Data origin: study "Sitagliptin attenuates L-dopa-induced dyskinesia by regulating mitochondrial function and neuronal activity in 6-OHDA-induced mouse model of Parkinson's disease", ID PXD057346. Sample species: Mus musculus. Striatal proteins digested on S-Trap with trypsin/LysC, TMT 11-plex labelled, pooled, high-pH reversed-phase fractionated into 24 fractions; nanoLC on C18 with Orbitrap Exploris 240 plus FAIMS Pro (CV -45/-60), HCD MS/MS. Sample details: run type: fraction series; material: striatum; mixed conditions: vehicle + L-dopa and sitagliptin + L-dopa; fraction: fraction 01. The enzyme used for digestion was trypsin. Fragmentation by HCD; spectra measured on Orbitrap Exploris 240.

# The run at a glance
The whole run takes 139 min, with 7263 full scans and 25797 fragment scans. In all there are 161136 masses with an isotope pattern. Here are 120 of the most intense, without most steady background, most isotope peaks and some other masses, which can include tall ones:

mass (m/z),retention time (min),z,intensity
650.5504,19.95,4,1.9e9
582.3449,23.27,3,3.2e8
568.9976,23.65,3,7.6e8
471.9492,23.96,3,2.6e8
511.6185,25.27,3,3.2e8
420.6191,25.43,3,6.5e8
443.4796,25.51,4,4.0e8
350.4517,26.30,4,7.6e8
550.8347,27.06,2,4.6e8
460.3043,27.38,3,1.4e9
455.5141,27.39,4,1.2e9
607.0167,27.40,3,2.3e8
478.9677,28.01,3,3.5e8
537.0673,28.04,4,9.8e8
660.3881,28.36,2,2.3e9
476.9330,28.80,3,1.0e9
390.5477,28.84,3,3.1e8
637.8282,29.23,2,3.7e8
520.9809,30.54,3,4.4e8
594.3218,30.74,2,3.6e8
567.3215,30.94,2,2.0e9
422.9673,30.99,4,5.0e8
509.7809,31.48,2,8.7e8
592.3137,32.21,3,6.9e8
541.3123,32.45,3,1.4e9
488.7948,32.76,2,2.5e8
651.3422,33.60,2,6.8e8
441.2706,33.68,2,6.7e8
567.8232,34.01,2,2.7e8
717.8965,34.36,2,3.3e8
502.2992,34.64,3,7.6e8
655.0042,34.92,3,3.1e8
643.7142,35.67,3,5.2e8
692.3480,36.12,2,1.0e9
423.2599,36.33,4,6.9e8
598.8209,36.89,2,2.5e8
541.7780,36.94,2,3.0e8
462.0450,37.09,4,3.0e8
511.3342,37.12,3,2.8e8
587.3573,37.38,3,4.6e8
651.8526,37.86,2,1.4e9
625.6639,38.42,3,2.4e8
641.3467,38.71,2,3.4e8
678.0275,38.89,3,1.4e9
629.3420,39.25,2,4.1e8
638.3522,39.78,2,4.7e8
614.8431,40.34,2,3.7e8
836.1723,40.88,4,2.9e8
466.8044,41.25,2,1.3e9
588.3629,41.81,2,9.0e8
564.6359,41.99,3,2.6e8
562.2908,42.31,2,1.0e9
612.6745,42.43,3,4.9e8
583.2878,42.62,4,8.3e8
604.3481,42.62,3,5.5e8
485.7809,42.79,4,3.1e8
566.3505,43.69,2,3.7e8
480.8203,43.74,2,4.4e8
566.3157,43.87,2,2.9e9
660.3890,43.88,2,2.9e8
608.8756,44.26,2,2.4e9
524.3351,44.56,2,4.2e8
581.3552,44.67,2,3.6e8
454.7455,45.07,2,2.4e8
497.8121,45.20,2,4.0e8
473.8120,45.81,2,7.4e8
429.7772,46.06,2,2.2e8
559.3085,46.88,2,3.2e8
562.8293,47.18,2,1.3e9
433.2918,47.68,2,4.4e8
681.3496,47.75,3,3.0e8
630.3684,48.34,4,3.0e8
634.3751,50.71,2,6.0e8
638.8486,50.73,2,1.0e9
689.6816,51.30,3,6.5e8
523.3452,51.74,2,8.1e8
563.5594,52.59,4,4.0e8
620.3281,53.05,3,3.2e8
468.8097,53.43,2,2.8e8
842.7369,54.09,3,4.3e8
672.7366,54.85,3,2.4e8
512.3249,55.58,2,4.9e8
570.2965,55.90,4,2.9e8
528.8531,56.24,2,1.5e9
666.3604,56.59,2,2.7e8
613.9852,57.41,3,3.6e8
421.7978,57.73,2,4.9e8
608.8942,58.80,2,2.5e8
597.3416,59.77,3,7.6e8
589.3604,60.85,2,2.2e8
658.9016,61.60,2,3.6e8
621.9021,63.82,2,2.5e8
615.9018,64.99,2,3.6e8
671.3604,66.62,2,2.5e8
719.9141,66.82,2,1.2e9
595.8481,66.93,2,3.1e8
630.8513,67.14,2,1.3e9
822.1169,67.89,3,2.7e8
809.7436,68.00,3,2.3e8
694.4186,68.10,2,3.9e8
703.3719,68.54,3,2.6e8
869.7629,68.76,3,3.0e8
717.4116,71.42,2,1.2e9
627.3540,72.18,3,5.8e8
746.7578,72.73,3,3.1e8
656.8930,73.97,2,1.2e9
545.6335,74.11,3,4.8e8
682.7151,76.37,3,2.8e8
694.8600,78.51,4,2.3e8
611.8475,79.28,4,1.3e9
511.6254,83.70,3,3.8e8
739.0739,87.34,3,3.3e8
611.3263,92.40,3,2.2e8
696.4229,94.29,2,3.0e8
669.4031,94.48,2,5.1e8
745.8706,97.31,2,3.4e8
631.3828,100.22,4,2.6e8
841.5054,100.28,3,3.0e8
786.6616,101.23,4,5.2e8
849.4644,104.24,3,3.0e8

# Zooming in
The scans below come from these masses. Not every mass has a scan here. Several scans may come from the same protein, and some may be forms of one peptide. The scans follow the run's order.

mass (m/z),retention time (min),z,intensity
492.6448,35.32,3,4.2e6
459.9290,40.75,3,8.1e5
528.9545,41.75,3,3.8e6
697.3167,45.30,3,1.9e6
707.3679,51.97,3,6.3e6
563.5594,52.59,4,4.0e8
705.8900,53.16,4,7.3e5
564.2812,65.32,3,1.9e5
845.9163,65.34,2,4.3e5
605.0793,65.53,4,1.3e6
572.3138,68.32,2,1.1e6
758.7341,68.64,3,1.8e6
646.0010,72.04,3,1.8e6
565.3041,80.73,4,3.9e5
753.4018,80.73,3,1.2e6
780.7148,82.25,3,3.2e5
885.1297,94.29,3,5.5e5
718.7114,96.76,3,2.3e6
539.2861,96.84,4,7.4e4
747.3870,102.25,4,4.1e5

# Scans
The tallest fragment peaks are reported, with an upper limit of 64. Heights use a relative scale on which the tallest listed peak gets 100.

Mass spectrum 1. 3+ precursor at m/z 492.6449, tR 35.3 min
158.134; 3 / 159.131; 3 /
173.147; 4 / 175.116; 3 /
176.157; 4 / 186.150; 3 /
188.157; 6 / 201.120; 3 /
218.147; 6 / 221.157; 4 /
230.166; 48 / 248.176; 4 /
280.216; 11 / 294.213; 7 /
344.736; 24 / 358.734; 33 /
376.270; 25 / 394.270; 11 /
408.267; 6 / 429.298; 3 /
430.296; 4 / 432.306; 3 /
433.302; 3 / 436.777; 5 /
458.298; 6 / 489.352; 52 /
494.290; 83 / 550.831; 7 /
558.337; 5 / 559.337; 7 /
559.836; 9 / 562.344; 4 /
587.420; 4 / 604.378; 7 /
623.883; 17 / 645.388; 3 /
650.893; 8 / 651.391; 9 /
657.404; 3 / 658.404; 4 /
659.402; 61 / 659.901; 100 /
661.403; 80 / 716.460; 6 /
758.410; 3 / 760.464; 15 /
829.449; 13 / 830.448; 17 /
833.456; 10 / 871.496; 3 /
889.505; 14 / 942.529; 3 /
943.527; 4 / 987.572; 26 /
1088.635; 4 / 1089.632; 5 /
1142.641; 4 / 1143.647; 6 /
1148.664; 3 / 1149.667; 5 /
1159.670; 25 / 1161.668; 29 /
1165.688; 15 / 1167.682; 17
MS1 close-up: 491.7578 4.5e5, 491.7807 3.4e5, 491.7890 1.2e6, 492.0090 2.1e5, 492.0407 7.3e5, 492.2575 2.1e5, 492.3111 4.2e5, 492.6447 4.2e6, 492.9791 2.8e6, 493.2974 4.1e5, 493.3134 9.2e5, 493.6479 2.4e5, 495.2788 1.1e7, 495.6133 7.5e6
Fragment matches: {"376.270": "y1 +K(+229.16)", "489.352": "y2 +I", "604.378": "y3 +D", "661.403": "y4 +G", "760.464": "y5 +V", "889.505": "y6 +E", "587.420": "b1 +(+229.16)-K(+229.16)", "294.213": "b1^2", "716.460": "b2 +E", "358.734": "b2^2", "408.267": "b3^2 +V", "436.777": "b4^2 +G", "987.572": "b5 +D", "494.290": "b5^2", "550.831": "b6^2 +I", "871.496": "y6-18", "230.166": "intact tag"}
Call: (+229.16)-K(+229.16)EVGDIK(+229.16) [firm]
Protein: THUMP domain-containing protein 1 (Thumpd1, Q99J36)

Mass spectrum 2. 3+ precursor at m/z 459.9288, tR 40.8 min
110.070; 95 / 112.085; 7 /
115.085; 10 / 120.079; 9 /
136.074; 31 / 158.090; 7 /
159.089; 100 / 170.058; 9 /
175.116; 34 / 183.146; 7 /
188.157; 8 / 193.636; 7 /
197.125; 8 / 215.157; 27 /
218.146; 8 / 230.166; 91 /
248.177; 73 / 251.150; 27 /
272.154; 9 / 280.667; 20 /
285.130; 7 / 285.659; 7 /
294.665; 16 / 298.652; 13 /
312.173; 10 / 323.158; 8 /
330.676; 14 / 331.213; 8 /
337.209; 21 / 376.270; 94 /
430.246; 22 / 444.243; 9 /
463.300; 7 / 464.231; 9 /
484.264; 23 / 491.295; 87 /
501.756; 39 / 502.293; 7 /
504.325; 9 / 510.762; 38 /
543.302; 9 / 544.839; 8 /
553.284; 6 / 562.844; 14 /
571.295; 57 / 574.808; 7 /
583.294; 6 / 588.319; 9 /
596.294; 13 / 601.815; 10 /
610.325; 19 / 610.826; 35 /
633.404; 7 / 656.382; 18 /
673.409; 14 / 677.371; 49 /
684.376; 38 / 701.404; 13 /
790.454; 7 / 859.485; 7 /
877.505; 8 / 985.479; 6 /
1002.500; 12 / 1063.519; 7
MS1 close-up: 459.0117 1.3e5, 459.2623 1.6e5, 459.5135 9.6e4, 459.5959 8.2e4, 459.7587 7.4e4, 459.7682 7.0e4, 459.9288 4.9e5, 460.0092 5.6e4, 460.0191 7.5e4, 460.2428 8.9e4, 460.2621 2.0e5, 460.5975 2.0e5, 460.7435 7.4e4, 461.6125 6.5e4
Fragment matches: {"376.270": "y1 +K(+229.16)", "491.295": "y2 +D", "677.371": "y3 +W", "790.454": "y4 +L", "193.636": "b1^2 +(+229.16)-R", "251.150": "b2^2 +D", "588.319": "b3 +S", "294.665": "b3^2", "701.404": "b4 +L", "444.243": "b5^2 +W", "1002.500": "b6 +D", "501.756": "b6^2", "330.676": "y3-17^2", "484.264": "b2-17", "571.295": "b3-17", "285.659": "b3-18^2", "684.376": "b4-17", "985.479": "b6-17", "673.409": "a4", "112.085": "immonium R-17", "159.089": "immonium W", "230.166": "intact tag"}
Call: (+229.16)-RDSLWDK(+229.16) [firm]
Protein: Long-chain-fatty-acid--CoA ligase 5 (Acsl5, Q8JZR0)

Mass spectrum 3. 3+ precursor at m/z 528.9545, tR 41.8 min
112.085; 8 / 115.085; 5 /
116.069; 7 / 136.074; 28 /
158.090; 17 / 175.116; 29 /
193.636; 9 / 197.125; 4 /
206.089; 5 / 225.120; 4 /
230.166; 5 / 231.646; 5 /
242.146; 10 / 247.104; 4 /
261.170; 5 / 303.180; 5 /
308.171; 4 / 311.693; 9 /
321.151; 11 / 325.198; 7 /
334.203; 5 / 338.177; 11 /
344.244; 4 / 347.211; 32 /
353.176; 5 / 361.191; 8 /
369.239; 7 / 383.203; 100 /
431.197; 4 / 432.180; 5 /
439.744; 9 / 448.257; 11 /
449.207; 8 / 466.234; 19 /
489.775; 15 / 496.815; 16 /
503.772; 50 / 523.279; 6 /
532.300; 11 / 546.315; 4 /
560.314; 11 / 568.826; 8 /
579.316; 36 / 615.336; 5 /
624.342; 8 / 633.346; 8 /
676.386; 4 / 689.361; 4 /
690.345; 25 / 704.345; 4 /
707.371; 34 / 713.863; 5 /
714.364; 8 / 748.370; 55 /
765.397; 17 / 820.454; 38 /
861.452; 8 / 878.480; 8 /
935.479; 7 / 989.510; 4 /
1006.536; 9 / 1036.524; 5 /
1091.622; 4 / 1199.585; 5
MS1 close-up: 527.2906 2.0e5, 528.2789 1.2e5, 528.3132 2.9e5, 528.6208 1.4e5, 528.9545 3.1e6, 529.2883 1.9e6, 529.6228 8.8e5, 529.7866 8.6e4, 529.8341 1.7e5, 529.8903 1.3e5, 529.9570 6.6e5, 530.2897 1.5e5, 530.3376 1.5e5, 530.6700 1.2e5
Fragment matches: {"175.116": "y1 +R", "338.177": "y2 +Y", "466.234": "y3 +Q", "579.316": "y4 +L", "707.371": "y5 +Q", "820.454": "y6 +I", "935.479": "y7 +D", "1036.524": "y8 +T", "1199.585": "y9 +Y", "193.636": "b1^2 +(+229.16)-R", "765.397": "b4 +YTD", "383.203": "b4^2", "878.480": "b5 +I", "439.744": "b5^2", "1006.536": "b6 +Q", "503.772": "b6^2", "560.314": "b7^2 +L", "624.342": "b8^2 +Q", "158.090": "y1-17", "321.151": "y2-17", "449.207": "y3-17", "690.345": "y5-17", "532.300": "b2-17", "633.346": "b3-17", "748.370": "b4-17", "861.452": "b5-17", "989.510": "b6-17", "615.336": "b8-18^2", "523.279": "precursor-17^3", "242.146": "int IQ", "112.085": "immonium R-17", "136.074": "immonium Y", "230.166": "intact tag"}
Call: (+229.16)-RYTDIQLQYR [firm]
Protein: Teneurin-4 (Tenm4, Q3UHK6)

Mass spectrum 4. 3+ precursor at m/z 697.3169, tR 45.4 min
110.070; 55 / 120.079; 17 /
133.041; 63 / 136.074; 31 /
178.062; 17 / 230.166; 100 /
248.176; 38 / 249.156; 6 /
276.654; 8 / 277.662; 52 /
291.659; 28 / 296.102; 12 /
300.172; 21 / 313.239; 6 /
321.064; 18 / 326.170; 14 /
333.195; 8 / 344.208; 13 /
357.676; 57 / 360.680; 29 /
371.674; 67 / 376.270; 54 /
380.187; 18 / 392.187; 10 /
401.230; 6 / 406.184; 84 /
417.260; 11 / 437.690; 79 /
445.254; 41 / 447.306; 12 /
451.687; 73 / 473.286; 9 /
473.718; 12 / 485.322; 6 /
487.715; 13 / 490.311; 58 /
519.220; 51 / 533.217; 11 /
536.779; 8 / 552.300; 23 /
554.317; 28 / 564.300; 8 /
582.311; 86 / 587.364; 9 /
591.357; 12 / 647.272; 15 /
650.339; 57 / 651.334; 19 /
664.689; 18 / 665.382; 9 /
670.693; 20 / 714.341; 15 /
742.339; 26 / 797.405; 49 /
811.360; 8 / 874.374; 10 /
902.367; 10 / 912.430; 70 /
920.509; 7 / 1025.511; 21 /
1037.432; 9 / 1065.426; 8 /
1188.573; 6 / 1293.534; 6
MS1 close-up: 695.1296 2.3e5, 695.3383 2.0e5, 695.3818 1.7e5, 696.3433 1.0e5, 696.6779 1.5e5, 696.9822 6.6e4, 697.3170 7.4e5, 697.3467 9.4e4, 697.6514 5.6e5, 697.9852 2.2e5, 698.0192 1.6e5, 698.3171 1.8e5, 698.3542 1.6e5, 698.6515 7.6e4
Fragment matches: {"376.270": "y1 +K(+229.16)", "490.311": "y2 +N", "650.339": "y3 +C(+57.02)", "797.405": "y4 +F", "912.430": "y5 +D", "1025.511": "y6 +I", "1188.573": "y7 +Y", "344.208": "b1 +(+229.16)-N", "445.254": "b2 +T", "582.311": "b3 +H", "291.659": "b3^2", "742.339": "b4 +C(+57.02)", "371.674": "b4^2", "902.367": "b5 +C(+57.02)", "451.687": "b5^2", "1065.426": "b6 +Y", "533.217": "b6^2", "1293.534": "b8 +ID", "647.272": "b8^2", "473.286": "y2-17", "564.300": "b3-18", "417.260": "a2", "554.317": "a3", "714.341": "a4", "874.374": "a5", "1037.432": "a6", "321.064": "int C(+57.02)C(+57.02)", "110.070": "immonium H", "120.079": "immonium F", "133.041": "immonium C(cam)", "136.074": "immonium Y", "230.166": "intact tag"}
Call: (+229.16)-NTHC(+57.02)C(+57.02)YIDFC(+57.02)NK(+229.16) [firm]
Protein: Activin receptor type-1B (Acvr1b, Q61271)

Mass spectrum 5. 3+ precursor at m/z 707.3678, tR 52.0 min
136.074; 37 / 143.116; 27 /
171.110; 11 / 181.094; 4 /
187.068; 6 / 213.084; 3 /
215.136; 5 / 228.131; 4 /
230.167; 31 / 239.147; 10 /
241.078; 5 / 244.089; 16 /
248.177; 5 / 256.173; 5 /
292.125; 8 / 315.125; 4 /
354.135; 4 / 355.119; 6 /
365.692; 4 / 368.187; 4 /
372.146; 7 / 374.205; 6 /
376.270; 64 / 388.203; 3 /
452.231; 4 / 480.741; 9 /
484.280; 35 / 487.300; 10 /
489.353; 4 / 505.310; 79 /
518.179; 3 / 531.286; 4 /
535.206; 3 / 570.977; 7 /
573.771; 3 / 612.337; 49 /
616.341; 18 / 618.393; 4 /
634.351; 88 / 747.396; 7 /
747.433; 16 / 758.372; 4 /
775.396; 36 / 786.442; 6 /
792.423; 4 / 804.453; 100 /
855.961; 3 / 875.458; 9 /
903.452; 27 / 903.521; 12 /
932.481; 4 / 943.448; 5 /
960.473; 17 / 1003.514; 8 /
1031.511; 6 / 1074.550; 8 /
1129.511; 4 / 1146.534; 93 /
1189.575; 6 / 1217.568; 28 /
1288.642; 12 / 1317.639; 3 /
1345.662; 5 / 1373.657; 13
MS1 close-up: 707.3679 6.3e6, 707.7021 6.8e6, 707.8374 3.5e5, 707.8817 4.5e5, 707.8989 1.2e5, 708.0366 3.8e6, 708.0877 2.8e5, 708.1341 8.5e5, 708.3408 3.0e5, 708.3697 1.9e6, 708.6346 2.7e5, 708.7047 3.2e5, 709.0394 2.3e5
Fragment matches: {"376.270": "y1 +K(+229.16)", "505.310": "y2 +E", "634.351": "y3 +E", "747.433": "y4 +L", "804.453": "y5 +G", "903.521": "y6 +V", "256.173": "b2 +VR", "484.280": "b4 +ID", "612.337": "b5 +Q", "775.396": "b6 +Y", "388.203": "b6^2", "903.452": "b7 +Q", "452.231": "b7^2", "960.473": "b8 +G", "480.741": "b8^2", "1031.511": "b9 +A", "1146.534": "b10 +D", "573.771": "b10^2", "1217.568": "b11 +A", "1373.657": "b13 +VG", "487.300": "y2-18", "616.341": "y3-18", "786.442": "y5-18", "239.147": "b2-17", "758.372": "b6-17", "943.448": "b8-17", "1129.511": "b10-17", "875.458": "a7", "932.481": "a8", "1003.514": "a9", "1189.575": "a11", "1345.662": "a13", "143.116": "int AV-28", "171.110": "int AV", "187.068": "int AD", "228.131": "int AVG", "244.089": "int DQ", "292.125": "int QY", "315.125": "int GADA", "372.146": "int QGAD", "535.206": "int DQYQ", "136.074": "immonium Y", "230.167": "intact tag"}
Call: VRIDQYQGADAVGLEEK(+229.16) [firm]
Protein: Thioredoxin-like protein 1 (Txnl1, Q8CDN6)

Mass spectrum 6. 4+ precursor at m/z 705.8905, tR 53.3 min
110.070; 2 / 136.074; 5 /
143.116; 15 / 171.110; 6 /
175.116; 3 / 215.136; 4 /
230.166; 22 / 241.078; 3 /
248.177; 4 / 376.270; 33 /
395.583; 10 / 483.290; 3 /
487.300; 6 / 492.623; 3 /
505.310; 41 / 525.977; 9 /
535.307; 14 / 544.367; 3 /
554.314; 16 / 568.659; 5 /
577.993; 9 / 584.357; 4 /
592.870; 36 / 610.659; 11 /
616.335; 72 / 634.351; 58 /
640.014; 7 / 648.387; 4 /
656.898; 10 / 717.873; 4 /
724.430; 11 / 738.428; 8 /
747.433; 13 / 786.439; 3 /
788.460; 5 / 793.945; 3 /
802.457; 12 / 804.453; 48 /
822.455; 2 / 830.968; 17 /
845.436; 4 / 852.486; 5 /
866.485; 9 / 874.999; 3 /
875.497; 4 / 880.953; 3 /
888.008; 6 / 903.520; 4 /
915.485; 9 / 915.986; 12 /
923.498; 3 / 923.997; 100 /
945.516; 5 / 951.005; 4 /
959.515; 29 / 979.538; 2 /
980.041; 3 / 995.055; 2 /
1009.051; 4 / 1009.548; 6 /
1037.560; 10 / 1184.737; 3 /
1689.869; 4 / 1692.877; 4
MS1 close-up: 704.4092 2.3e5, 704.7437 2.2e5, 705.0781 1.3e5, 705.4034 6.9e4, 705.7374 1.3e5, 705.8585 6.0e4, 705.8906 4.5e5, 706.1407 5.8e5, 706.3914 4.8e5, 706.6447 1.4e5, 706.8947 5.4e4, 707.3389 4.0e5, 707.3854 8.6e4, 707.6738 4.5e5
Compared with scan 5, this peptide measures about 700.45 Da heavier. Shared peaks include scan 5's y1, y2, y3, y4, y5 and y6. Moved by the same mass, divided by the ion's charge: scan 5's b4 to 1184.737 (b6 here), b6^2 to 738.428 (b8^2 here), b7^2 to 802.457 (b9^2 here), b8^2 to 830.968 (b10^2 here), b10^2 to 923.997 (b12^2 here).
Fragment matches: {"376.270": "y1 +K(+229.16)", "505.310": "y2 +E", "634.351": "y3 +E", "747.433": "y4 +L", "804.453": "y5 +G", "903.520": "y6 +V", "1184.737": "b6", "592.870": "b6^2", "395.583": "b6^3", "656.898": "b7^2 +Q", "738.428": "b8^2 +Y", "492.623": "b8^3", "802.457": "b9^2 +Q", "535.307": "b9^3", "830.968": "b10^2 +G", "554.314": "b10^3", "866.485": "b11^2 +A", "577.993": "b11^3", "923.997": "b12^2 +D", "616.335": "b12^3", "959.515": "b13^2 +A", "640.014": "b13^3", "1009.051": "b14^2 +V", "1037.560": "b15^2 +G", "487.300": "y2-18", "786.439": "y5-18", "584.357": "b6-17^2", "648.387": "b7-17^2", "793.945": "b9-17^2", "822.455": "b10-17^2", "915.485": "b12-17^2", "951.005": "b13-17^2", "143.116": "int AV-28", "171.110": "int AV", "136.074": "immonium Y", "230.166": "intact tag", "915.986": "b12-17^2+i", "1009.548": "b14^2+i"}
Call: (+229.16)-NK(+229.16)VRIDQYQGADAVGLEEK(+229.16) [firm]
Protein: Thioredoxin-like protein 1 (Txnl1, Q8CDN6)

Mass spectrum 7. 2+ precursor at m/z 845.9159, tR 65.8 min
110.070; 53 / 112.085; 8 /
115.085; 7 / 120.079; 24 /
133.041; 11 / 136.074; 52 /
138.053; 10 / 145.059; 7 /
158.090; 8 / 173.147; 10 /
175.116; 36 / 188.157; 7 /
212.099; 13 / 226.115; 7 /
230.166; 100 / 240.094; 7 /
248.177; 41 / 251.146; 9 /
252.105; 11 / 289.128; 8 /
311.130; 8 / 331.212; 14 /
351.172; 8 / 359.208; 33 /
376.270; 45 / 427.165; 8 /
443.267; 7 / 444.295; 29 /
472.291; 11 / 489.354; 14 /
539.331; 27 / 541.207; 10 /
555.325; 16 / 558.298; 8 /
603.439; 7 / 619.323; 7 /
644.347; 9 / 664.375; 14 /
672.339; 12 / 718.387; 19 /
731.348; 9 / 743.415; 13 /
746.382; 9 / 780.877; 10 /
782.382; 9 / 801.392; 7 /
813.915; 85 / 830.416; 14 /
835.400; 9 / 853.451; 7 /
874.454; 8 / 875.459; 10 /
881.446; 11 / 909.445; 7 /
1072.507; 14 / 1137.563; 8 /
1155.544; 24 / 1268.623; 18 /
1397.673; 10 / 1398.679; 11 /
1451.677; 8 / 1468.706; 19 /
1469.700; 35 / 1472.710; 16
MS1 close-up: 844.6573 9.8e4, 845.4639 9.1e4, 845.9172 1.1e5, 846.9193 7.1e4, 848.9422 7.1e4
Fragment matches: {"175.116": "y1 +R", "746.382": "y6", "909.445": "y7 +Y", "1072.507": "y8 +Y", "359.208": "b1 +(+229.16)-E", "472.291": "b2 +I", "619.323": "b3 +M(+15.99)", "782.382": "b4 +Y", "158.090": "y1-17", "289.128": "y2-17", "1155.544": "y9-64", "1268.623": "y10-64", "555.325": "b3-64", "718.387": "b4-64", "881.446": "b5-64", "1137.563": "b7-64", "331.212": "a1", "444.295": "a2", "813.915": "precursor-64^2", "112.085": "immonium R-17", "136.074": "immonium Y", "230.166": "intact tag"}
Call: (+229.16)-EIM(+15.99)YYQQALMR [firm]
Protein: Regulator of G-protein signaling 9 (Rgs9, O54828)

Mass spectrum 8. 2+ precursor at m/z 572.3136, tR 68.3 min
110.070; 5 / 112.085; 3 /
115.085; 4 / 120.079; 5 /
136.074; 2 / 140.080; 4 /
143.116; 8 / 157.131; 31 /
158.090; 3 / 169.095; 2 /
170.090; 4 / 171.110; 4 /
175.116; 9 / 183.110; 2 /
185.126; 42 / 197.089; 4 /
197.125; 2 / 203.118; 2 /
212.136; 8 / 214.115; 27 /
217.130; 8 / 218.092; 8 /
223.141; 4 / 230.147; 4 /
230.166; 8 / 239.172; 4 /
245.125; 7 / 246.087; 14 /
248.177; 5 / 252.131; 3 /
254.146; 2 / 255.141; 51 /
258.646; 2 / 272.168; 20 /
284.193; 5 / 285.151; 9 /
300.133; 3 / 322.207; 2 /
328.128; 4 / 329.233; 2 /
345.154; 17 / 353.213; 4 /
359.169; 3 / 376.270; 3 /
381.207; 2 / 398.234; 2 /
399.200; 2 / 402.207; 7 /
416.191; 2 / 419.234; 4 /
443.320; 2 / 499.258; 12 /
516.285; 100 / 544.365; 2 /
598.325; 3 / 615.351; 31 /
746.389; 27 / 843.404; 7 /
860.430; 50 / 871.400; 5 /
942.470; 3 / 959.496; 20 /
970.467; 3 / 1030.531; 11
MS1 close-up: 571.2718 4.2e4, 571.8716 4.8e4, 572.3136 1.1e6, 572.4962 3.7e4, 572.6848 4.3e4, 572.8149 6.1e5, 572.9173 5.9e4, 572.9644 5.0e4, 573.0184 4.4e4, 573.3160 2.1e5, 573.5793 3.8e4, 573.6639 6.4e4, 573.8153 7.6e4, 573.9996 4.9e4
Fragment matches: -
Call: unidentified

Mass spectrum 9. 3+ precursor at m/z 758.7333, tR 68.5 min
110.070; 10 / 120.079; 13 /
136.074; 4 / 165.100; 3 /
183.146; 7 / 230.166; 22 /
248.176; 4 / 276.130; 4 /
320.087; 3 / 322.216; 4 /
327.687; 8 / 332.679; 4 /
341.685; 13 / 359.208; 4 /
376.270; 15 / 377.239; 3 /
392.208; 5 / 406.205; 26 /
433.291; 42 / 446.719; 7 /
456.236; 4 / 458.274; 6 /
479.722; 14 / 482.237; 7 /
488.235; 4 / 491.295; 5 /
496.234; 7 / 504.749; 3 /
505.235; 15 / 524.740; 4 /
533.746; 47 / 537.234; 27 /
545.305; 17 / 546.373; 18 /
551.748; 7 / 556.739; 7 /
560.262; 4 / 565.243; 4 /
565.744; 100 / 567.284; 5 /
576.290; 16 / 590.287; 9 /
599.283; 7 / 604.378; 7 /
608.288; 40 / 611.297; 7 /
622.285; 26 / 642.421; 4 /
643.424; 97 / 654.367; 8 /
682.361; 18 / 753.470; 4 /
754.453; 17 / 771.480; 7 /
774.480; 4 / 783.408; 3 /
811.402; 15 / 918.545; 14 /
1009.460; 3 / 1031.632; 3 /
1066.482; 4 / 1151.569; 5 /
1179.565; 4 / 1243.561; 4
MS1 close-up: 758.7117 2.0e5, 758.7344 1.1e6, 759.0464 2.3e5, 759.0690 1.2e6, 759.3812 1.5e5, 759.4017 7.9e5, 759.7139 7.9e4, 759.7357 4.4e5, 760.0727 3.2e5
Fragment matches: {"376.270": "y1 +K(+229.16)", "433.291": "y2 +G", "546.373": "y3 +I", "643.424": "y4 +P", "322.216": "y4^2", "771.480": "y5 +Q", "918.545": "y6 +F", "1031.632": "y7 +I", "359.208": "b1 +(+229.16)-E", "458.274": "b2 +V", "545.305": "b3 +S", "682.361": "b4 +H", "341.685": "b4^2", "811.402": "b5 +E", "406.205": "b5^2", "479.722": "b6^2 +M(+15.99)", "537.234": "b7^2 +D", "565.744": "b8^2 +G", "1243.561": "b9 +L", "622.285": "b9^2", "754.453": "y5-17", "332.679": "b4-18^2", "1009.460": "b7-64", "1066.482": "b8-64", "556.739": "b8-18^2", "1179.565": "b9-64", "654.367": "a4", "783.408": "a5", "276.130": "int FQ", "320.087": "int M(+15.99)DG", "110.070": "immonium H", "120.079": "immonium F", "230.166": "intact tag"}
Call: (+229.16)-EVSHEM(+15.99)DGLIFQPIGK(+229.16) [firm]
Protein: mRNA-capping enzyme (Rngtt, O55236)

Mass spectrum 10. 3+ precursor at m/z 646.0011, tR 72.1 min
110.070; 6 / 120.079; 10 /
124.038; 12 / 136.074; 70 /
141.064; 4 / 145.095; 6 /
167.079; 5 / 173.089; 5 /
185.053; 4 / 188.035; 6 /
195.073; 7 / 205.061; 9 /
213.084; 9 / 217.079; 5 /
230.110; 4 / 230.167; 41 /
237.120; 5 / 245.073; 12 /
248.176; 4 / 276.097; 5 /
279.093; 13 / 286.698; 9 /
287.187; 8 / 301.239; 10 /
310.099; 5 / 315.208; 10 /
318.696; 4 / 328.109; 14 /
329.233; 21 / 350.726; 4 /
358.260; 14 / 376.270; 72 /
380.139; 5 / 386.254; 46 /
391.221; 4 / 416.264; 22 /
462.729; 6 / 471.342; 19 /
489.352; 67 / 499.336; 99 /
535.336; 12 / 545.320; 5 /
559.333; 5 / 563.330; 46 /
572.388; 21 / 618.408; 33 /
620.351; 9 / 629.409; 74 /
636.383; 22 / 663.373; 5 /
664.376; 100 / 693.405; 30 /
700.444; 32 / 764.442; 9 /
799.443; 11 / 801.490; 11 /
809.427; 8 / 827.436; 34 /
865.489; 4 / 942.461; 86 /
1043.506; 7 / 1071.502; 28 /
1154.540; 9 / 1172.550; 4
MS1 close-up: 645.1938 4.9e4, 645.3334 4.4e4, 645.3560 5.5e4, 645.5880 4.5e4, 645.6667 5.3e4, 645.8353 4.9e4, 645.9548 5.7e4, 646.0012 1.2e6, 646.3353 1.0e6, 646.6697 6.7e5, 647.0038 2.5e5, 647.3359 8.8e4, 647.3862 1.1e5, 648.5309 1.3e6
Fragment matches: {"376.270": "y1 +K(+229.16)", "489.352": "y2 +L", "636.383": "y3 +M(+15.99)", "318.696": "y3^2", "693.405": "y4 +G", "764.442": "y5 +A", "865.489": "y6 +T", "329.233": "b1 +(+229.16)-V", "416.264": "b2 +S", "563.330": "b3 +F", "664.376": "b4 +T", "827.436": "b5 +Y", "942.461": "b6 +D", "1071.502": "b7 +E", "1172.550": "b8 +T", "358.260": "y1-18", "471.342": "y2-18", "572.388": "y3-64", "286.698": "y3-64^2", "629.409": "y4-64", "700.444": "y5-64", "801.490": "y6-64", "545.320": "b3-18", "809.427": "b5-18", "1154.540": "b8-18", "301.239": "a1", "535.336": "a3", "799.443": "a5", "1043.506": "a7", "145.095": "int TA-28", "173.089": "int TA", "205.061": "int GM(+15.99)", "217.079": "int DE-28", "230.110": "int TAG", "245.073": "int DE", "276.097": "int AGM(+15.99)", "279.093": "int YD", "380.139": "int TYD", "120.079": "immonium F", "136.074": "immonium Y", "230.167": "intact tag"}
Call: (+229.16)-VSFTYDETAGM(+15.99)LK(+229.16) [firm]
Protein: Teneurin-4 (Tenm4, Q3UHK6)

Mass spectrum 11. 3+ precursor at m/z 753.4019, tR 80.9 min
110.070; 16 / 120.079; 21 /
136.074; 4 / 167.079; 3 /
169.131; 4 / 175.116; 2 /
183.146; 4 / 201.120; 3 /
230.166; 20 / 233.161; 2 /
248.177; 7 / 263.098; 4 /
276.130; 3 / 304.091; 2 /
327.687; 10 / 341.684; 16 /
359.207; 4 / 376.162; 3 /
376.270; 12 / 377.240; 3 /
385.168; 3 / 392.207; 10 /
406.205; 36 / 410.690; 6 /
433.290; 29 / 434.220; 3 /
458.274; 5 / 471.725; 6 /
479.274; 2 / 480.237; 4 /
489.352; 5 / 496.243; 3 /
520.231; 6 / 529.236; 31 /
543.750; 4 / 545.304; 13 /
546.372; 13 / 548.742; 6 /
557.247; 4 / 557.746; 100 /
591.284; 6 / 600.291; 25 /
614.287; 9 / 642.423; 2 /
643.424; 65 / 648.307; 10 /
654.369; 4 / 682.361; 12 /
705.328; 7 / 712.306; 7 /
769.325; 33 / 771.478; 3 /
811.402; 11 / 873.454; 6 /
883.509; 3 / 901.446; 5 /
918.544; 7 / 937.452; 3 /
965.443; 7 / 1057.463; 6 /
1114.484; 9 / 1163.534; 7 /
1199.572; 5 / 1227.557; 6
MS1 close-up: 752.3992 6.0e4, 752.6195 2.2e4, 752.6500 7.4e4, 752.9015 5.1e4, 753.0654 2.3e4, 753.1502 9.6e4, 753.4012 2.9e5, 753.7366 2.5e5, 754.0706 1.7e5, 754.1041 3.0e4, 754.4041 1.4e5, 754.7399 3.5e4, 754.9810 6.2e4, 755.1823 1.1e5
Against scan 9, the neutral mass is about 15.99 Da lighter. Shared peaks include scan 9's b5, b5^2, y1, y2, y3, y4, y5 and y6. Shifted by that mass, divided by the ion's charge: that scan's b6^2 to 471.725, b7^2 to 529.236, b8^2 to 557.746, b9 to 1227.557, b9^2 to 614.287.
Fragment matches: {"376.270": "y1 +K(+229.16)", "433.290": "y2 +G", "546.372": "y3 +I", "643.424": "y4 +P", "771.478": "y5 +Q", "918.544": "y6 +F", "359.207": "b1 +(+229.16)-E", "458.274": "b2 +V", "545.304": "b3 +S", "682.361": "b4 +H", "341.684": "b4^2", "811.402": "b5 +E", "406.205": "b5^2", "471.725": "b6^2 +M", "1057.463": "b7 +D", "529.236": "b7^2", "1114.484": "b8 +G", "557.746": "b8^2", "1227.557": "b9 +L", "614.287": "b9^2", "520.231": "b7-18^2", "548.742": "b8-18^2", "654.369": "a4", "1199.572": "a9", "276.130": "int FQ", "304.091": "int MDG", "110.070": "immonium H", "120.079": "immonium F", "230.166": "intact tag"}
Call: (+229.16)-EVSHEMDGLIFQPIGK(+229.16) [firm]
Protein: mRNA-capping enzyme (Rngtt, O55236)

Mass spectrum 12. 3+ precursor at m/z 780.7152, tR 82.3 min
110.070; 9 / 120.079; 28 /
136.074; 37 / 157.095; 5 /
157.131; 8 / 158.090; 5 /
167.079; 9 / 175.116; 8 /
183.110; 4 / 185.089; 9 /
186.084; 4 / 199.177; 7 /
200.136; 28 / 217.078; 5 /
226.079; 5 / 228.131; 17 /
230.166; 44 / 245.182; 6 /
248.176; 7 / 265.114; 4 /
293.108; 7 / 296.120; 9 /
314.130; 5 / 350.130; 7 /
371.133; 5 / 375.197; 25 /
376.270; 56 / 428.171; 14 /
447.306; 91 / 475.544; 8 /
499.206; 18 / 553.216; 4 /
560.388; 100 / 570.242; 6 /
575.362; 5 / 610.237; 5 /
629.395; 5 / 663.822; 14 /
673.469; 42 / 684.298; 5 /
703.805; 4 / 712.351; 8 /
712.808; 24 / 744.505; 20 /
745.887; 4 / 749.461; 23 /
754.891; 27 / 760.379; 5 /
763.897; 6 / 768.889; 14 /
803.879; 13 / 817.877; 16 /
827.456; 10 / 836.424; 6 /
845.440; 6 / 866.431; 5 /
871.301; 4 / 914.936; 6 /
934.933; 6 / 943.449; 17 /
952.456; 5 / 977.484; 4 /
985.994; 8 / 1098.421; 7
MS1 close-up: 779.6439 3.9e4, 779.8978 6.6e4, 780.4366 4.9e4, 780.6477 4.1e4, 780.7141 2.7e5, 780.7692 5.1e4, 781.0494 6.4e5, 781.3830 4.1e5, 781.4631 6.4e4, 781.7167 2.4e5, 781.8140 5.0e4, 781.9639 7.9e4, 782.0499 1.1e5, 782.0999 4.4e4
Fragment matches: -
Call: no confident match

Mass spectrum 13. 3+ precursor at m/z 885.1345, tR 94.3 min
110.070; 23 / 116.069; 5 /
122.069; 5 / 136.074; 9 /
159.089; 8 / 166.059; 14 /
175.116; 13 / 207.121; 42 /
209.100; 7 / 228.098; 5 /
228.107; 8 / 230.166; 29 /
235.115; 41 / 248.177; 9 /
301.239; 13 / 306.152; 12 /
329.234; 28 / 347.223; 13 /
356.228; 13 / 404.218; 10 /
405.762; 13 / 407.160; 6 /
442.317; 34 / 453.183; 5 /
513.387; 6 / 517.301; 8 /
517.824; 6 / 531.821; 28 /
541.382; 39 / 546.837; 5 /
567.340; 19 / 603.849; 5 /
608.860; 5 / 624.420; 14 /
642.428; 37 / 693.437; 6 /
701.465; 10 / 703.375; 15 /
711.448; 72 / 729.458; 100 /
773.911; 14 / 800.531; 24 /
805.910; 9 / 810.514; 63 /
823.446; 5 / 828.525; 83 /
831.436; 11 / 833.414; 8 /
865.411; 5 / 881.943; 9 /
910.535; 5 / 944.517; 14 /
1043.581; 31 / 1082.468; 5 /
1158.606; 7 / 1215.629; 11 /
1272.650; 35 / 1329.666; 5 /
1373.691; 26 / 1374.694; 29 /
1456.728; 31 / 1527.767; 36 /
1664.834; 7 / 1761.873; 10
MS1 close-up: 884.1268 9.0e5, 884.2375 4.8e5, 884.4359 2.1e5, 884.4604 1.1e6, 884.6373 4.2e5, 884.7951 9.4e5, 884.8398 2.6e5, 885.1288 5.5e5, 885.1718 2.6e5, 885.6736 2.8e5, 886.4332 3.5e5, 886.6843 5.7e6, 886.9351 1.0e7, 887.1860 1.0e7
Fragment matches: {"175.116": "y1 +R", "404.218": "y3 +TQ", "517.301": "y4 +I", "703.375": "y5 +W", "831.436": "y6 +Q", "944.517": "y7 +L", "1043.581": "y8 +V", "1158.606": "y9 +D", "1215.629": "y10 +G", "1272.650": "y11 +G", "1373.691": "y12 +T", "329.234": "b1 +(+229.16)-V", "442.317": "b2 +L", "541.382": "b3 +V", "642.428": "b4 +T", "729.458": "b5 +S", "828.525": "b6 +V", "531.821": "b8^2 +PH", "567.340": "b9^2 +A", "805.910": "b14^2", "1456.728": "y13-64", "1527.767": "y14-64", "1664.834": "y15-64", "1761.873": "y16-64", "624.420": "b4-18", "711.448": "b5-18", "810.514": "b6-18", "301.239": "a1", "513.387": "a3", "701.465": "a5", "800.531": "a6", "207.121": "int PH-28", "209.100": "int HA", "235.115": "int PH", "306.152": "int PHA", "453.183": "int PHAM(+15.99)", "110.070": "immonium H", "159.089": "immonium W", "230.166": "intact tag", "1374.694": "y12+i"}
Call: (+229.16)-VLVTSVPHAM(+15.99)TGGDVLQWITQR [firm]
Protein: Regulator of G-protein signaling 9 (Rgs9, O54828)

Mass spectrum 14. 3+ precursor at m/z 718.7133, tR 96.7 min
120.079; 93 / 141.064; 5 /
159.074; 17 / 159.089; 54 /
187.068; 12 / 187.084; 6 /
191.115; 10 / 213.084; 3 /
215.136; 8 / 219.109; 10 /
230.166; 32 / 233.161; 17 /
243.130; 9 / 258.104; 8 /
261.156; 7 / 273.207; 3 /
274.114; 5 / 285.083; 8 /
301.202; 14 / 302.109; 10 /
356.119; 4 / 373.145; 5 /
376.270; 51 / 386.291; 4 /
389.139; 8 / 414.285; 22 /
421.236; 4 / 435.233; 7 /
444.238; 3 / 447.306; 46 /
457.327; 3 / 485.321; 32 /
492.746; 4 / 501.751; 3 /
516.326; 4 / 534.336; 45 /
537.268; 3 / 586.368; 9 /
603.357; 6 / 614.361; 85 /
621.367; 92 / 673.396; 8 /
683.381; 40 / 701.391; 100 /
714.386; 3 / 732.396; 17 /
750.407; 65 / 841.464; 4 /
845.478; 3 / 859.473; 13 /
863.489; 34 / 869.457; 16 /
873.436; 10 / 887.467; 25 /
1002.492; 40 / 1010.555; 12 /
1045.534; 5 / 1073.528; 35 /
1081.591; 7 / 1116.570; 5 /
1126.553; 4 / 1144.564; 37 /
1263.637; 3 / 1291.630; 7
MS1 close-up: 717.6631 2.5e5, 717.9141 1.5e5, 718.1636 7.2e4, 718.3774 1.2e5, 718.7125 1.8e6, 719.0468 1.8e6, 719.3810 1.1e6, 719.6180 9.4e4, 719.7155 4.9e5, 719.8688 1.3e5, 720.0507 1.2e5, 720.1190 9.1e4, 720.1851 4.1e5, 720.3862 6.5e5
Fragment matches: {"376.270": "y1 +K(+229.16)", "447.306": "y2 +A", "534.336": "y3 +S", "621.367": "y4 +S", "750.407": "y5 +E", "863.489": "y6 +L", "1010.555": "y7 +F", "1081.591": "y8 +A", "301.202": "b1 +(+229.16)-A", "414.285": "b2 +L", "485.321": "b3 +A", "614.361": "b4 +E", "701.391": "b5 +S", "887.467": "b6 +W", "1002.492": "b7 +N(+0.98)", "1073.528": "b8 +A", "1144.564": "b9 +A", "1291.630": "b10 +F", "516.326": "y3-18", "603.357": "y4-18", "732.396": "y5-18", "845.478": "y6-18", "683.381": "b5-18", "869.457": "b6-18", "1126.553": "b9-18", "273.207": "a1", "386.291": "a2", "457.327": "a3", "586.368": "a4", "673.396": "a5", "859.473": "a6", "1045.534": "a8", "1116.570": "a9", "1263.637": "a10", "141.064": "int SA-18", "159.074": "int SA", "187.068": "int N(+0.98)A", "191.115": "int AF-28", "215.136": "int LE-28", "219.109": "int AF", "233.161": "int FL-28", "243.130": "int LE", "258.104": "int N(+0.98)AA", "261.156": "int FL", "274.114": "int SW", "302.109": "int WN(+0.98)", "373.145": "int WN(+0.98)A", "389.139": "int SWN(+0.98)", "120.079": "immonium F", "159.089": "immonium W", "230.166": "intact tag"}
Call: (+229.16)-ALAESWN(+0.98)AAFLESSAK(+229.16) [firm]
Protein: GTP-binding protein Rheb (Rheb, Q921J2)

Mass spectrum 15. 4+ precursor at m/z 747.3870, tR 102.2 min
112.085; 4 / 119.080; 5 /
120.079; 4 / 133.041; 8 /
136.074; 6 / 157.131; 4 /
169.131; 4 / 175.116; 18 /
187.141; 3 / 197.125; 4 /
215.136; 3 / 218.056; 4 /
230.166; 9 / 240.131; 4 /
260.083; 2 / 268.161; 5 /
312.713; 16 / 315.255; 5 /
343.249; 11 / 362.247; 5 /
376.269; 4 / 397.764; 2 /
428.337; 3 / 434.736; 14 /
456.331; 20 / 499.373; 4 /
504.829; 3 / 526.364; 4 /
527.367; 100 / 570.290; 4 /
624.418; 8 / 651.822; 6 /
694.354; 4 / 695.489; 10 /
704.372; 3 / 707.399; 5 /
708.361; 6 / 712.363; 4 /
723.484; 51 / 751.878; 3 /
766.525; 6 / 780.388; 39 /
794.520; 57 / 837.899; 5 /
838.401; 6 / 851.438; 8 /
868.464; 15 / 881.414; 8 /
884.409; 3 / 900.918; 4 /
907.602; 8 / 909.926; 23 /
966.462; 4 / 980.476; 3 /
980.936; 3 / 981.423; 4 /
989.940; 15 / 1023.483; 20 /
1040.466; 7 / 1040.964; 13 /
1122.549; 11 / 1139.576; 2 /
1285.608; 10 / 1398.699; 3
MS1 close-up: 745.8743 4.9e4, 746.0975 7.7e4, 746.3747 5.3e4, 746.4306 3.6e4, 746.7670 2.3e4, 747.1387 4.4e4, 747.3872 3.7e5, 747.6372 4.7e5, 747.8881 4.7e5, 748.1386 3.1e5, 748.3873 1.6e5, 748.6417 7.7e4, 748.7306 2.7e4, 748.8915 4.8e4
Fragment matches: {"175.116": "y1 +R", "868.464": "y6", "434.736": "y6^2", "1139.576": "y9 +VGD", "570.290": "y9^2", "651.822": "y10^2 +Y", "708.361": "y11^2 +L", "751.878": "y12^2 +S", "780.388": "y13^2 +G", "837.899": "y14^2 +D", "881.414": "y15^2 +S", "909.926": "y16^2 +G", "989.940": "y17^2 +C(+57.02)", "1040.466": "y18^2 +T", "343.249": "b1 +(+229.16)-L", "456.331": "b2 +L", "527.367": "b3 +A", "624.418": "b4 +P", "723.484": "b5 +V", "794.520": "b6 +A", "907.602": "b7 +L", "704.372": "y5-17", "851.438": "y6-17", "966.462": "y7-17", "1023.483": "y8-17", "1122.549": "y9-17", "1285.608": "y10-17", "1398.699": "y11-17", "900.918": "y16-18^2", "980.936": "y17-18^2", "981.423": "y17-17^2", "315.255": "a1", "428.337": "a2", "499.373": "a3", "695.489": "a5", "766.525": "a6", "169.131": "int PV-28", "187.141": "int LT-28", "197.125": "int PV", "215.136": "int LT", "218.056": "int C(+57.02)G", "260.083": "int GSD", "268.161": "int APV", "112.085": "immonium R-17", "120.079": "immonium F", "133.041": "immonium C(cam)", "136.074": "immonium Y", "230.166": "intact tag", "838.401": "y14^2+i", "1040.964": "y18^2+i"}
Call: (+229.16)-LLAPVALTC(+57.02)GSDGSLYVGDFNYIRR [firm]
Protein: Teneurin-4 (Tenm4, Q3UHK6)

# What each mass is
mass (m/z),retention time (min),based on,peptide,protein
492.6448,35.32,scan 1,(+229.16)-K(+229.16)EVGDIK(+229.16),Thumpd1
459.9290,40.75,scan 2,(+229.16)-RDSLWDK(+229.16),Acsl5
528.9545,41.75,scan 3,(+229.16)-RYTDIQLQYR,Tenm4
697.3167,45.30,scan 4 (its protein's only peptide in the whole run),(+229.16)-NTHC(+57.02)C(+57.02)YIDFC(+57.02)NK(+229.16),Acvr1b (rests on one peptide)
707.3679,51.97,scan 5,VRIDQYQGADAVGLEEK(+229.16),Txnl1
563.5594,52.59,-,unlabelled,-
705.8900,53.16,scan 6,(+229.16)-NK(+229.16)VRIDQYQGADAVGLEEK(+229.16),Txnl1
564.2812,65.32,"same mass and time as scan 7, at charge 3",(+229.16)-EIM(+15.99)YYQQALMR,Rgs9
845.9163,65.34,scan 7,(+229.16)-EIM(+15.99)YYQQALMR,Rgs9
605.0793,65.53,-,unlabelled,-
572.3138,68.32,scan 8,unlabelled,-
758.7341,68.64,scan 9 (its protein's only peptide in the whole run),(+229.16)-EVSHEM(+15.99)DGLIFQPIGK(+229.16),Rngtt (rests on one peptide)
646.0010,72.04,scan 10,(+229.16)-VSFTYDETAGM(+15.99)LK(+229.16),Tenm4
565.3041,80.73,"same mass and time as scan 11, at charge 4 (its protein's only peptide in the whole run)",(+229.16)-EVSHEMDGLIFQPIGK(+229.16),Rngtt (rests on one peptide)
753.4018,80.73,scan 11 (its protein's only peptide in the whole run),(+229.16)-EVSHEMDGLIFQPIGK(+229.16),Rngtt (rests on one peptide)
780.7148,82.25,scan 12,unlabelled,-
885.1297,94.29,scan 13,(+229.16)-VLVTSVPHAM(+15.99)TGGDVLQWITQR,Rgs9
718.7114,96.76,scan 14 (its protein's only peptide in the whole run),(+229.16)-ALAESWN(+0.98)AAFLESSAK(+229.16),Rheb (rests on one peptide)
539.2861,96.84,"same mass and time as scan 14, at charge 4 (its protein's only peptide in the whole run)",(+229.16)-ALAESWN(+0.98)AAFLESSAK(+229.16),Rheb (rests on one peptide)
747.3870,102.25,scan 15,(+229.16)-LLAPVALTC(+57.02)GSDGSLYVGDFNYIRR,Tenm4

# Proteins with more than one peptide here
- Scans 3, 10 and 15: 3 peptides of Teneurin-4 (Tenm4, Q3UHK6). These scans cover residues 1231-1255, 2032-2044 and 2664-2673 of its 2771 residues.
- Scans 5 and 6: 2 peptides of Thioredoxin-like protein 1 (Txnl1, Q8CDN6). These scans cover residues 84-102 of its 289 residues.
- Scans 7 and 13: 2 peptides of Regulator of G-protein signaling 9 (Rgs9, O54828). These scans cover residues 41-62 and 225-235 of its 675 residues.